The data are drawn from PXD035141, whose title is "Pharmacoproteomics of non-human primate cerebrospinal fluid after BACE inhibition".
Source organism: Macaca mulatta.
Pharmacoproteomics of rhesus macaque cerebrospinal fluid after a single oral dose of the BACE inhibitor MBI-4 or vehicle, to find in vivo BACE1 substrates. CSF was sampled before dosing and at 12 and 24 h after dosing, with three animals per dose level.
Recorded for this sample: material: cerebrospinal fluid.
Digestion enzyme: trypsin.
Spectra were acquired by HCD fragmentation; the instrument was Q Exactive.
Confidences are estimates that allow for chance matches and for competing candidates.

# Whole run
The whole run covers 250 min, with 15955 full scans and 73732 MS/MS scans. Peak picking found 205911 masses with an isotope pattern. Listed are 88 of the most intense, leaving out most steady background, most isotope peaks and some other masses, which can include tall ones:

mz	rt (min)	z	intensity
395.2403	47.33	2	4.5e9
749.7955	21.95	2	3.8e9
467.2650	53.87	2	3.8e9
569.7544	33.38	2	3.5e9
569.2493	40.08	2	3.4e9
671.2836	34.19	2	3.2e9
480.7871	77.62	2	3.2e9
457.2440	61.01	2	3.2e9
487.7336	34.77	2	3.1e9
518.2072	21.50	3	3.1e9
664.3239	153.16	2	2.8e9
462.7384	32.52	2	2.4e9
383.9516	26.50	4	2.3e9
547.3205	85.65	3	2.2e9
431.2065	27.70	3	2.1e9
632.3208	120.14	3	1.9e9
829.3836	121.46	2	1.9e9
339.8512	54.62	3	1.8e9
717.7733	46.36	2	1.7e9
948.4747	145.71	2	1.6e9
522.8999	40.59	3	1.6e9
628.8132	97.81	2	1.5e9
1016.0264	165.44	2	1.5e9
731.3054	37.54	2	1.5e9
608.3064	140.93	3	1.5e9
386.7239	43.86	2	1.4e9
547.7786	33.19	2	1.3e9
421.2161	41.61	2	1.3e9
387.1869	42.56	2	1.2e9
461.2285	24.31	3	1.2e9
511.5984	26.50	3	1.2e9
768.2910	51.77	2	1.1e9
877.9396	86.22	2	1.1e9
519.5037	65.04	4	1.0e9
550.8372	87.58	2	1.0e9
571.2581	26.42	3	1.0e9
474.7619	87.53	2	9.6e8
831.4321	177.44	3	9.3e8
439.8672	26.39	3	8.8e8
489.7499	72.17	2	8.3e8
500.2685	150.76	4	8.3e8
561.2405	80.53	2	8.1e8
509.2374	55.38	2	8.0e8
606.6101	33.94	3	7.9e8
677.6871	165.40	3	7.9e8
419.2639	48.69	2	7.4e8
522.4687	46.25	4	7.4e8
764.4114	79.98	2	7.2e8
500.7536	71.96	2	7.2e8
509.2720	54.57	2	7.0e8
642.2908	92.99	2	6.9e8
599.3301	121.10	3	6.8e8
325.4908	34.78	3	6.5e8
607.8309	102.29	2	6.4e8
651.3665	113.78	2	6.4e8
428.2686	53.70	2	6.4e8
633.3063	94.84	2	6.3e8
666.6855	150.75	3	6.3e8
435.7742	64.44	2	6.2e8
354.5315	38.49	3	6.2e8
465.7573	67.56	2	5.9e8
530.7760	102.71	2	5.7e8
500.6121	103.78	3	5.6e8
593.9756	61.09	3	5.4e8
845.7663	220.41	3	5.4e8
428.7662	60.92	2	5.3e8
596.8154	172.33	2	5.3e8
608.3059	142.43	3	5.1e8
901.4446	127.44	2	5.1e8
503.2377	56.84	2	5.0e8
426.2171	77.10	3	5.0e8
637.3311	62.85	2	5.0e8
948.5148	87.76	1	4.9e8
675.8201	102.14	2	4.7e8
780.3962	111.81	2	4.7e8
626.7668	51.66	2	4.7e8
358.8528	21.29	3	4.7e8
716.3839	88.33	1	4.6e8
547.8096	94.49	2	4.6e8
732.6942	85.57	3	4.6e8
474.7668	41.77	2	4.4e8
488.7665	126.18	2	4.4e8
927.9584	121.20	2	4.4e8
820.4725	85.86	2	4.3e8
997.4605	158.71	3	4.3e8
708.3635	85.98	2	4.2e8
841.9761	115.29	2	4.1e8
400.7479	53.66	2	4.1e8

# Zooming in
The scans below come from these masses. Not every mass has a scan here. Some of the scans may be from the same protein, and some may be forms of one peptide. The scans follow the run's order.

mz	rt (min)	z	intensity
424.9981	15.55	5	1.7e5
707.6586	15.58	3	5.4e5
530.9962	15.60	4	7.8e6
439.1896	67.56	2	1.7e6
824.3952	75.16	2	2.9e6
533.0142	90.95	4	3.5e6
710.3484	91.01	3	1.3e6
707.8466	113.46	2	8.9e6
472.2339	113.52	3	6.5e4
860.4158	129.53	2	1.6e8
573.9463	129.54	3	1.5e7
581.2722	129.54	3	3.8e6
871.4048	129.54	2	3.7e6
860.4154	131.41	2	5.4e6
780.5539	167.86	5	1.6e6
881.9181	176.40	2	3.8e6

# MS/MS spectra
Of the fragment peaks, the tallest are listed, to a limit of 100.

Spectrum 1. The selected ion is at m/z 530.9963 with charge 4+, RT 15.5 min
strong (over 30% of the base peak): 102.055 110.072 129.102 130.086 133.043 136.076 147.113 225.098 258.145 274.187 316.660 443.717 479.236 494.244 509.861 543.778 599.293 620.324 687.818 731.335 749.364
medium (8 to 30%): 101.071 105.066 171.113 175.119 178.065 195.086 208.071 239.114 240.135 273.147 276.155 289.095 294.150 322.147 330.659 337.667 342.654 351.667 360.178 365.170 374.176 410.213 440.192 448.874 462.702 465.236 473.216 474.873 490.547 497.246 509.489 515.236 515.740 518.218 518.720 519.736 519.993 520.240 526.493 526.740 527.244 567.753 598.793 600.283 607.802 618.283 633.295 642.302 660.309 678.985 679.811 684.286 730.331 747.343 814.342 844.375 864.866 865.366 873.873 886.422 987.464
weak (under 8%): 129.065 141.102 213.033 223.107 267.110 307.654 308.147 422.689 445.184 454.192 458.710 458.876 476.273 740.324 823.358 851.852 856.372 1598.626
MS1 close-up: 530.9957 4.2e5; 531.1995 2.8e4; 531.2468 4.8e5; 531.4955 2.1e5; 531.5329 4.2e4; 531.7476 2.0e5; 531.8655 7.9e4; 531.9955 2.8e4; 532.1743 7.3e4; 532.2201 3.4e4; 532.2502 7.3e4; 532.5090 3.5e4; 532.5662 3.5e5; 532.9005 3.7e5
Fragment matches: H immonium (110.072), Y immonium (136.076), y1 (147.113), y1-NH3 (130.086), y1-H2O (129.102), b2 (225.098), y11-NH3++ (599.293), E immonium (102.055), b4-H2O (479.236), y7 (749.364), y2-H2O (258.145), y10++ (543.778), y6 (620.324), y8++ (443.717), y13++ (731.335), C(cam) immonium (133.043), y9++ (494.244), y12++ (687.818), y2 (276.155), b15-NH3++ (865.366), y9 (987.464), b6++ (374.176), precursor-H2O++++ (526.493), y8 (886.422), Q immonium (101.071), y11++ (607.802), b15-H2O++ (864.866), b3 (410.213), y11-H2O++ (598.793), b4 (497.246), b5 (660.309), precursor-NH3++++ (526.740), b5-NH3++ (322.147), b15++ (873.873), b8++ M+1 (518.720), b6 (747.343), b9++ (567.753), int TH (239.114), b10++ (618.283), b5-H2O (642.302), b6-H2O++ (365.170), int C[Carbamidomethyl]Q (289.095), b14-H2O++ (814.342), b5++ (330.659), b8++ (518.218), y5-H2O++ (273.147), b14++ (823.358), int HE (267.110), y15++ (856.372), y4 (476.273), y12+++ (458.876), b7++ (454.192), b7-H2O++ (445.184)
Top hit: SHK[Carbamidomethyl]SYSC[Carbamidomethyl]QVTHEGSTVEK (strong)

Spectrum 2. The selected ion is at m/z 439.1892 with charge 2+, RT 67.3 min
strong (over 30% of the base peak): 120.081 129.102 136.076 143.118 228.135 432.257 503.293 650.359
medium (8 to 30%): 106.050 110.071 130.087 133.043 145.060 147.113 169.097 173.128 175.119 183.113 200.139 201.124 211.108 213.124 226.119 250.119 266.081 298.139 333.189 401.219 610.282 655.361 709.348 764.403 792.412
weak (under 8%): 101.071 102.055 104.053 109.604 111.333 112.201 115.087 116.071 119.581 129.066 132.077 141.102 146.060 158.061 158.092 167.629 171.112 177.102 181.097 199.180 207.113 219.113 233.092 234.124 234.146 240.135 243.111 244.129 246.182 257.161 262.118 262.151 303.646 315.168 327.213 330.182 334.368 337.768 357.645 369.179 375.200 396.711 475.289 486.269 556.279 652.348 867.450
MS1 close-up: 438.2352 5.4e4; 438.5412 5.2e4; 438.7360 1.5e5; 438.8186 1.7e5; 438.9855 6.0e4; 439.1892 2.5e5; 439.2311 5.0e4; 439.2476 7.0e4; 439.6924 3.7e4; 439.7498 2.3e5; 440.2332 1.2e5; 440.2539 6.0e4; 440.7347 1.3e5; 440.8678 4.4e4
Fragment matches: b2-H2O (226.119), C(cam) immonium (133.043), y2 (266.081), b1 (145.060), y1 (106.050), b2 (244.129), E immonium (102.055), b3 (315.168)
Top hit: [Carbamyl]-TVAPAEC[Carbamidomethyl]S (weak)

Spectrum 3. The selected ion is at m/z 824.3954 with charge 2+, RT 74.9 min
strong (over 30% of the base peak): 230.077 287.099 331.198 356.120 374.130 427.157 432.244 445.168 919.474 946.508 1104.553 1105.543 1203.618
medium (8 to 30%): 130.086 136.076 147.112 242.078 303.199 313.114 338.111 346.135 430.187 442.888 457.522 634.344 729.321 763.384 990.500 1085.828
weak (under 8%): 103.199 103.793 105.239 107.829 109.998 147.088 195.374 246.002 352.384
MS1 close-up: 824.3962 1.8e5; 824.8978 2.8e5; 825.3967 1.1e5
Fragment matches: b5-H2O (427.157), y3 (331.198), y11 (1104.553), b4-H2O (356.120), y9 (919.474), b3 (287.099), y12 (1203.618), b4 (374.130), b2 (230.077), b5 (445.168), y4 (432.244), y10 (990.500), y7 (763.384), y6 (634.344), y1 (147.112), b8 (729.321), y1-NH3 (130.086), a4 (346.135)
Top hit: [Carbamyl]-ADGSAVNAGVETTTPSK (strong)

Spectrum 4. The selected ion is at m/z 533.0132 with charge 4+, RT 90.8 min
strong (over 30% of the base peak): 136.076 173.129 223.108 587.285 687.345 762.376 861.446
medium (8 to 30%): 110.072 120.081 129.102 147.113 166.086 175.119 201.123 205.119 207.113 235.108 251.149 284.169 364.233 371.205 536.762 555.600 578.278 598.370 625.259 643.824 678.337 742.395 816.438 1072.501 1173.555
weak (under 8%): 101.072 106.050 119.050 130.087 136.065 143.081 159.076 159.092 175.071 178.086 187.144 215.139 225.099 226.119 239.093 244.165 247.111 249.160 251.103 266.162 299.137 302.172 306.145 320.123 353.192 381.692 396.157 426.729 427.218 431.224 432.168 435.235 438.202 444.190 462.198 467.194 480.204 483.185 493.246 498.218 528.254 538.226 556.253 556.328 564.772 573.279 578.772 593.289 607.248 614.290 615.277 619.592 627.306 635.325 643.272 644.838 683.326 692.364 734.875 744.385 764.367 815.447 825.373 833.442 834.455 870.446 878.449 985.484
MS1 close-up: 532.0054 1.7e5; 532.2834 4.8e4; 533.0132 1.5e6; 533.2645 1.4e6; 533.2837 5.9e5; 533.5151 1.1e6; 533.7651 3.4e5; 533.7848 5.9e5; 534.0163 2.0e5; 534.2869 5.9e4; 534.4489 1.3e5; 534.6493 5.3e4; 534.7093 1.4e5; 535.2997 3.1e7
Fragment matches: Y immonium (136.076), y9++ (587.285), int LS-CO (173.129), int SY-CO (223.108), y11++ (687.345), int LS (201.123), a2 (207.113), y8++ (536.762), y10++ (643.824), b2 (235.108), y1-H2O (129.102), y3 (371.205), H immonium (110.072), b6-H2O (625.259), y9-H2O++ (578.278), y5 (742.395), y1 (147.113), y11-H2O++ (678.337), y9 (1173.555), y8 (1072.501), y2 (284.169), a6 (615.277), b6 (643.272), int SY (251.103), y7++ (493.246), y12-H2O++ (734.875), b5-H2O (462.198), W immonium (159.092), y6 (870.446), y4 (556.328), int LT-CO (187.144), b3 (306.145), b5 (480.204), y9-NH3++ (578.772), y6-H2O++ (426.729), int SLT (302.172), Q immonium (101.072), int SH (225.099), y7 (985.484), int LT (215.139), int AA (143.081), y1-NH3 (130.087), y2-H2O (266.162), b8-H2O (825.373), y6-NH3++ (427.218), int AS (159.076), y3-H2O (353.192), y10-NH3++ (635.325), int SS (175.071), y8-NH3++ (528.254)
Top hit: YAASSYLSLTSDQWK[Carbamidomethyl]SHK (strong)

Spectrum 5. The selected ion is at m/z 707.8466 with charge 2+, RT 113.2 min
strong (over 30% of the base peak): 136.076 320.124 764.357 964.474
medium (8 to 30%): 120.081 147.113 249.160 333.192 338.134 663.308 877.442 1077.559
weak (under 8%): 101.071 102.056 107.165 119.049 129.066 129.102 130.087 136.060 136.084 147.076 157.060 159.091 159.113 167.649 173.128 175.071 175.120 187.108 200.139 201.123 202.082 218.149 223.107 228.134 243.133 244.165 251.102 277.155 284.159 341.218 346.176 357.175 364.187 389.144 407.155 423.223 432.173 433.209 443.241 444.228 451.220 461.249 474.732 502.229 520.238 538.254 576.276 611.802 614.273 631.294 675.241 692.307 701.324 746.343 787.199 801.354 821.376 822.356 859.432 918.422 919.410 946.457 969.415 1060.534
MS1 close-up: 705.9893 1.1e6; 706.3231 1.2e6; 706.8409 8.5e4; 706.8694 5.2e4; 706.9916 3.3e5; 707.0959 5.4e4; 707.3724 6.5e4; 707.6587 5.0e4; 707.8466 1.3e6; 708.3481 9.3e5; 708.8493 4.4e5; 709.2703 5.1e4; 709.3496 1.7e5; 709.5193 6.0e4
Fragment matches: Y immonium (136.076), y8 (964.474), b3-H2O (320.124), y6 (764.357), b3 (338.134), y7 (877.442), y5 (663.308), int YL-CO (249.160), y9 (1077.559), y2 (333.192), y1 (147.113), y4 (576.276), int YL (277.155), y3-NH3 (444.228), b2 (175.071), b4 (451.220), y1-H2O (129.102), int SYL (364.187), b5-H2O (520.238), a2 (147.076), int SY (251.102), int LS (201.123), y8-H2O (946.457), y3 (461.249), b4-H2O (433.209), y1-NH3 (130.087), W immonium (159.091), y3-H2O (443.241), a4 (423.223), int SYL-H2O (346.176), int LS-CO (173.128), y6-H2O (746.343), int TSDQ (432.173), b5 (538.254), b2-H2O (157.060), y9-NH3 (1060.534), y10-H2O++ (611.802), Q immonium (101.071), y7-H2O (859.432), int SY-CO (223.107)
Top hit: SSYLSLTSDQWK (very strong)

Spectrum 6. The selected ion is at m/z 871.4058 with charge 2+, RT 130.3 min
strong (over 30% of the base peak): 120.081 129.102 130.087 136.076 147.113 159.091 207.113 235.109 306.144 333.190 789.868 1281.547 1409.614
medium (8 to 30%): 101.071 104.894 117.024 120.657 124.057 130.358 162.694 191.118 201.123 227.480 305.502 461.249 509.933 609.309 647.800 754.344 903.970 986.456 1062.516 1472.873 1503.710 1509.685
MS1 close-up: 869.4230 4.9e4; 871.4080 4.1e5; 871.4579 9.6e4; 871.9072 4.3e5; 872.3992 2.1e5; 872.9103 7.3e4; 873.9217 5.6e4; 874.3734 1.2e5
Relative to scan 5, this peptide measures about 327.12 Da heavier. Shared peaks include that scan's y1, y2 and y3.
Fragment matches: Y immonium (136.076), b2 (235.109), y1 (147.113), y2 (333.190), W immonium (159.091), y14++ (789.868), a2 (207.113), y1-H2O (129.102), b12 (1281.547), b3 (306.144), b13 (1409.614), y1-NH3 (130.087), y8 (986.456), y13++ (754.344), Q immonium (101.071), int LS (201.123), y3 (461.249)
Top hit: YAASSYLSLTSDQWK and a sodium ion in place of a proton (+21.982 Da), position not fixed by the fragments (strong)

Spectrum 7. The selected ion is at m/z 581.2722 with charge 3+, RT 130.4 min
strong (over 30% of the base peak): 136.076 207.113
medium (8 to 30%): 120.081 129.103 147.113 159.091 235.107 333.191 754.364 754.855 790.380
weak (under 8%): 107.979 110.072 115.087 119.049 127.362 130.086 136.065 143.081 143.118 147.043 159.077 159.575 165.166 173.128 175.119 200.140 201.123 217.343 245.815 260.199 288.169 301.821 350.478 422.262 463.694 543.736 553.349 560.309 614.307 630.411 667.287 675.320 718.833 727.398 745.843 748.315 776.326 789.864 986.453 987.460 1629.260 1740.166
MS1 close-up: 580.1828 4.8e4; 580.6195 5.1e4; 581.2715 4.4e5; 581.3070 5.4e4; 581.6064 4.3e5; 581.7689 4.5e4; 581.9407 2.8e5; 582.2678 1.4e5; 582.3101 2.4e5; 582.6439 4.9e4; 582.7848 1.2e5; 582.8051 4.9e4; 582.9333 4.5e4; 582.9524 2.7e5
The same neutral mass as scan 6, in a different charge state and at about the same time. Shared peaks include that scan's b2, y1, y2 and y8.
Fragment matches: Y immonium (136.076), a2 (207.113), b2 (235.107), y1-H2O (129.103), y1 (147.113), W immonium (159.091), y2 (333.191), y1-NH3 (130.086), int LS-CO (173.128), y11++ (675.320), int AA-CO (115.087), y13-NH3++ (745.843), int AA (143.081), y12++ (718.833), int LS (201.123), y8 M+1 (987.460), y8 (986.453), int AS (159.077)
Top hit: YAASSYLSLTSDQWK + a sodium ion in place of a proton (+21.982 Da) (site open) (strong)

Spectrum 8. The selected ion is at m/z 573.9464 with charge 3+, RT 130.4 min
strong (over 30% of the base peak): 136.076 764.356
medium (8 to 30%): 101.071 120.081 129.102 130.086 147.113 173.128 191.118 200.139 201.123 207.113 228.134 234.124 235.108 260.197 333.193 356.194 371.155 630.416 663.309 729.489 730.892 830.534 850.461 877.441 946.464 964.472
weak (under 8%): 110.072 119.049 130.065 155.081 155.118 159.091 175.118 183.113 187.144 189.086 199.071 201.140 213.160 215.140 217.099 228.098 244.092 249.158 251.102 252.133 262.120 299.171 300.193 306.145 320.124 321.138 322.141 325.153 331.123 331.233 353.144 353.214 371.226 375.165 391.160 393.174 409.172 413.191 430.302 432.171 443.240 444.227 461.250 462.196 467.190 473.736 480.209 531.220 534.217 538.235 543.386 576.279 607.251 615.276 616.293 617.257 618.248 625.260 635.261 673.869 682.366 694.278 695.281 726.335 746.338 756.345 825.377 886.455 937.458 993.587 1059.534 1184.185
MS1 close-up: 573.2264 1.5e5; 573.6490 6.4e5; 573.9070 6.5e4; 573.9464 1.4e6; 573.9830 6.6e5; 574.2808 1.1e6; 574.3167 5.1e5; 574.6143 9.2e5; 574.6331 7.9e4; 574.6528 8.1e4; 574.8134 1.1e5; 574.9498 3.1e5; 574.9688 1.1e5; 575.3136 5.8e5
Compared with scan 7, this peptide measures about 21.98 Da lighter. The peaks in common include that scan's b2, y1 and y2. Shifted by that mass: scan 7's y8 to 964.472.
Fragment matches: Y immonium (136.076), y6 (764.356), y5 (663.309), a2 (207.113), int LS-CO (173.128), y8 (964.472), y1 (147.113), Q immonium (101.071), b2 (235.108), y2 (333.193), int LS (201.123), y7 (877.441), y1-NH3 (130.086), y1-H2O (129.102), y8-H2O (946.464), y3 (461.250), y4 (576.279), W immonium (159.091), b6-H2O (625.260), b3 (306.145), b5-H2O (462.196), int SY (251.102), y3-NH3 (444.227), int TS (189.086), b8-H2O (825.377), int LS-H2O (183.113), y3-H2O (443.240), b4-H2O (375.165), int TSDQ (432.171), int DQ (244.092), b4 (393.174), y8-H2O++ (473.736), int LT (215.140), int SDQ (331.123), b5 (480.209), int ASSY (409.172), int LT-CO (187.144), b2-H2O (217.099)
Top hit: YAASSYLSLTSDQWK (very strong)
Probable second peptide in the scan: NLQPGSEYTVSLVAIK (3+), giving b2 (228.134), y2 (260.197), y3 (331.233), b3 (356.194), y4 (430.302), y5 (543.386), y6 (630.416), y7 (729.489), y8 (830.534)

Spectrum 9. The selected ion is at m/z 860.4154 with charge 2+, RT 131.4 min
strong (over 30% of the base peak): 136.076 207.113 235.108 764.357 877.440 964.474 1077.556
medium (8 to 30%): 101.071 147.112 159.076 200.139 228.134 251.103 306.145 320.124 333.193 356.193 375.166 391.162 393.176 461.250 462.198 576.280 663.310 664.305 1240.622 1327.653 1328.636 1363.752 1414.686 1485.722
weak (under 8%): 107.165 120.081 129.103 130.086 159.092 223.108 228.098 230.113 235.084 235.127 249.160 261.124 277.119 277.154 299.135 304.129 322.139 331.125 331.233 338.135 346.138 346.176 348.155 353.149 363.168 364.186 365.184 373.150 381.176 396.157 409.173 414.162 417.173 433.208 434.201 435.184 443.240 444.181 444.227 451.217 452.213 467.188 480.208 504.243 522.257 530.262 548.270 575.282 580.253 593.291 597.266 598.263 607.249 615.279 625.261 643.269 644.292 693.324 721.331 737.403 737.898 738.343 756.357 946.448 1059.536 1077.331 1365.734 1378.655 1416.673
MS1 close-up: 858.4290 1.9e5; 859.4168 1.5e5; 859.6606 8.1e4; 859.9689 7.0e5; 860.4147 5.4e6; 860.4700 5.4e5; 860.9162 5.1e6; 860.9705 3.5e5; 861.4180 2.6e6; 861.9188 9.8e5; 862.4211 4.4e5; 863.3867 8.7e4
Same neutral mass as scan 8, at another charge. Shared peaks include that scan's y1, y2, y3, y4, y5, y6, y7 and y8.
Fragment matches: b2 (235.108), y8 (964.474), Y immonium (136.076), a2 (207.113), y9 (1077.556), y6 (764.357), y7 (877.440), b3 (306.145), y10 (1240.622), y5 (663.310), Q immonium (101.071), y11 (1327.653), y12 (1414.686), b5-H2O (462.198), y3 (461.250), y2 (333.193), b4-H2O (375.166), y4 (576.280), b4 (393.176), int SSY-H2O (320.124), y1 (147.112), y13 (1485.722), int SY (251.103), int AS (159.076), y3-H2O (443.240), y1-NH3 (130.086), y3-NH3 (444.227), b6-H2O (625.261), W immonium (159.092), b5 (480.208), b6 (643.269), int SSY (338.135), int SYL (364.186), int ASSY (409.173), int AAS (230.113), a5 (452.213), int SYL-H2O (346.176), y1-H2O (129.103), b7 (756.357), a4 (365.184), int YL (277.154), int SSYL (451.217), int SDQ (331.125), b7-H2O (738.343), a6 (615.279), int SY-CO (223.108), int YL-CO (249.160)
Top hit: YAASSYLSLTSDQWK (very strong)

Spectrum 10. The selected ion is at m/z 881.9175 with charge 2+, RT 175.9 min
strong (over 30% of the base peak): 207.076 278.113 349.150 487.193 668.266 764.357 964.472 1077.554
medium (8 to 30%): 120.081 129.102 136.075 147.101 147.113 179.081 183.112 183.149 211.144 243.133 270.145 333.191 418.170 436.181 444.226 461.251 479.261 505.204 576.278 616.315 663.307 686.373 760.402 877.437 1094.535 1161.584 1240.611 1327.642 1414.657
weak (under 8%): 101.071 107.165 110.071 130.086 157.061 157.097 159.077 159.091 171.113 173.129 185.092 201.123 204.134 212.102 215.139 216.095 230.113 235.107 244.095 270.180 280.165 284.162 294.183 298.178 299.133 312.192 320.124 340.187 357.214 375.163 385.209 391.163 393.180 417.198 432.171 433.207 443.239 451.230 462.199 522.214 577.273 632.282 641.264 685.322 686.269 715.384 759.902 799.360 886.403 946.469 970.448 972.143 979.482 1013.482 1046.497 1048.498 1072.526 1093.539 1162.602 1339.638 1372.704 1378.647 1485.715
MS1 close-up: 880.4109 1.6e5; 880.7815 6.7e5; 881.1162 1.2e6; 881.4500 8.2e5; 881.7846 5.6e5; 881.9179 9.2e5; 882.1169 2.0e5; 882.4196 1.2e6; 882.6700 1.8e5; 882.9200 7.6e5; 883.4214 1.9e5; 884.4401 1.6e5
Relative to scan 8, the neutral mass is about 43.00 Da heavier. Shared peaks include scan 8's y1, y2, y3, y4, y5, y6, y7 and y8. Shifted by that mass: scan 8's b2 to 278.113, b3 to 349.150, b4 to 436.181.
Fragment matches: b2 (278.113), b3 (349.150), y8 (964.472), b1 (207.076), y6 (764.357), y9 (1077.554), b6-H2O (668.266), y10 (1240.611), b5-H2O (505.204), a1 (179.081), b4 (436.181), y7 (877.437), y5 (663.307), Y immonium (136.075), b4-H2O (418.170), y2 (333.191), y1 (147.113), y1-H2O (129.102), int LS-H2O (183.112), y3 (461.251), y4 (576.278), y11 (1327.642), y3-NH3 (444.226), int LT (215.139), y1-NH3 (130.086), y13 (1485.715), W immonium (159.091), int AAS-H2O (212.102), b7 (799.360), int AAS (230.113), y3-H2O (443.239), b8 (886.403), int AS (159.077), b6 (686.269), int LTSD (417.198), y8-H2O (946.469), int LS-CO (173.129), int LS (201.123), int TSDQ (432.171), Q immonium (101.071)
Top hit: [Carbamyl]-YAASSYLSLTSDQWK (strong)

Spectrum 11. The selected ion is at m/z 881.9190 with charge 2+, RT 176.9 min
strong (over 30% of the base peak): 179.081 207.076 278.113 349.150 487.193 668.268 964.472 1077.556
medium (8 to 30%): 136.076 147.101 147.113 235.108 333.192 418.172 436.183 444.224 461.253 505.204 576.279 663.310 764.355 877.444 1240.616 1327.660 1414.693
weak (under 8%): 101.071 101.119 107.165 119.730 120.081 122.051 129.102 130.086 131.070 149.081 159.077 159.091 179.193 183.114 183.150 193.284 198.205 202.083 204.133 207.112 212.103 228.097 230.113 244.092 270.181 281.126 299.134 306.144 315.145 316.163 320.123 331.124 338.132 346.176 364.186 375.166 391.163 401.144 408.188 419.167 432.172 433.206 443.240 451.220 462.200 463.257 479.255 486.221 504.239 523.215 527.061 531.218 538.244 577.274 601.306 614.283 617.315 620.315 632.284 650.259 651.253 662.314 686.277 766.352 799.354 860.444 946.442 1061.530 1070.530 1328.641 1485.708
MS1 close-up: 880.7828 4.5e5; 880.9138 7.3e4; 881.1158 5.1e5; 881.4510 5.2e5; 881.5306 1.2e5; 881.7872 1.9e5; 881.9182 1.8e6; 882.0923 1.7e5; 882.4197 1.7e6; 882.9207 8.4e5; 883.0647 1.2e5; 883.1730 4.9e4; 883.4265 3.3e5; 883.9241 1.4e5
The same precursor as scan 10. The peaks in common include that scan's y5, y6, y7, y8, y9, y10, y11 and y13.
Fragment matches: b2 (278.113), b3 (349.150), b1 (207.076), y8 (964.472), a1 (179.081), y9 (1077.556), b6-H2O (668.268), y6 (764.355), y5 (663.310), b5-H2O (505.204), Y immonium (136.076), b4 (436.183), y7 (877.444), y2 (333.192), b4-H2O (418.172), y10 (1240.616), y4 (576.279), y12 (1414.693), y11 (1327.660), y1 (147.113), y3-NH3 (444.224), y3 (461.253), y3-H2O (443.240), b7 (799.354), y1-NH3 (130.086), int AAS-H2O (212.103), int AS (159.077), b5 (523.215), int AAS (230.113), b6 (686.277), y13 (1485.708), y1-H2O (129.102), int SSY (338.132), a4 (408.188), int DQ (244.092), int TSDQ (432.172), int SYL (364.186), y2-NH3 (316.163), int SDQ (331.124), Q immonium (101.071), int QW (315.145), int SSYL (451.220), int SSY-H2O (320.123), int SYL-H2O (346.176), W immonium (159.091)
Top hit: [Carbamyl]-YAASSYLSLTSDQWK (strong)

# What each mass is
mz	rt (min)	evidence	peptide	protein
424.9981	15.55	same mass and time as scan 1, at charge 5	SHK[Carbamidomethyl]SYSC[Carbamidomethyl]QVTHEGSTVEK	Ig-like domain-containing protein (F7DKI0)
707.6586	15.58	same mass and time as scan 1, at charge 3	SHK[Carbamidomethyl]SYSC[Carbamidomethyl]QVTHEGSTVEK	Ig-like domain-containing protein (F7DKI0)
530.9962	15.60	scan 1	SHK[Carbamidomethyl]SYSC[Carbamidomethyl]QVTHEGSTVEK	Ig-like domain-containing protein (F7DKI0)
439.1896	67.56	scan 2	[Carbamyl]-TVAPAEC[Carbamidomethyl]S (only a guess)	Ig-like domain-containing protein (F7DKI0), if the peptide is right
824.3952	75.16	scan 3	[Carbamyl]-ADGSAVNAGVETTTPSK	Ig-like domain-containing protein (F7DKI0)
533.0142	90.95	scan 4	YAASSYLSLTSDQWK[Carbamidomethyl]SHK	Ig-like domain-containing protein (F7DKI0)
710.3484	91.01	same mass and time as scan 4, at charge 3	YAASSYLSLTSDQWK[Carbamidomethyl]SHK	Ig-like domain-containing protein (F7DKI0)
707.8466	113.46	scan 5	SSYLSLTSDQWK	Ig-like domain-containing protein (F7DKI0)
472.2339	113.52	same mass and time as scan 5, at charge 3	SSYLSLTSDQWK	Ig-like domain-containing protein (F7DKI0)
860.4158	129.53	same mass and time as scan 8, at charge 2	YAASSYLSLTSDQWK	Ig-like domain-containing protein (F7DKI0)
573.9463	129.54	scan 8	YAASSYLSLTSDQWK	Ig-like domain-containing protein (F7DKI0)
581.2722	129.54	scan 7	YAASSYLSLTSDQWK and a sodium ion in place of a proton (+21.982 Da), position not fixed by the fragments	Ig-like domain-containing protein (F7DKI0)
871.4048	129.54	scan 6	YAASSYLSLTSDQWK plus a sodium ion in place of a proton (+21.982 Da), site not determined	Ig-like domain-containing protein (F7DKI0)
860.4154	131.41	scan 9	YAASSYLSLTSDQWK	Ig-like domain-containing protein (F7DKI0)
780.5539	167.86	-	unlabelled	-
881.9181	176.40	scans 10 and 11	[Carbamyl]-YAASSYLSLTSDQWK	Ig-like domain-containing protein (F7DKI0)

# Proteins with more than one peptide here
- Scans 1, 3, 4, 5, 6, 7, 8, 9, 10 and 11: 5 peptides of Ig-like domain-containing protein (F7DKI0). These scans cover residues 154-170 and 176-208 of its 216 residues. Scan 2 may belong here too.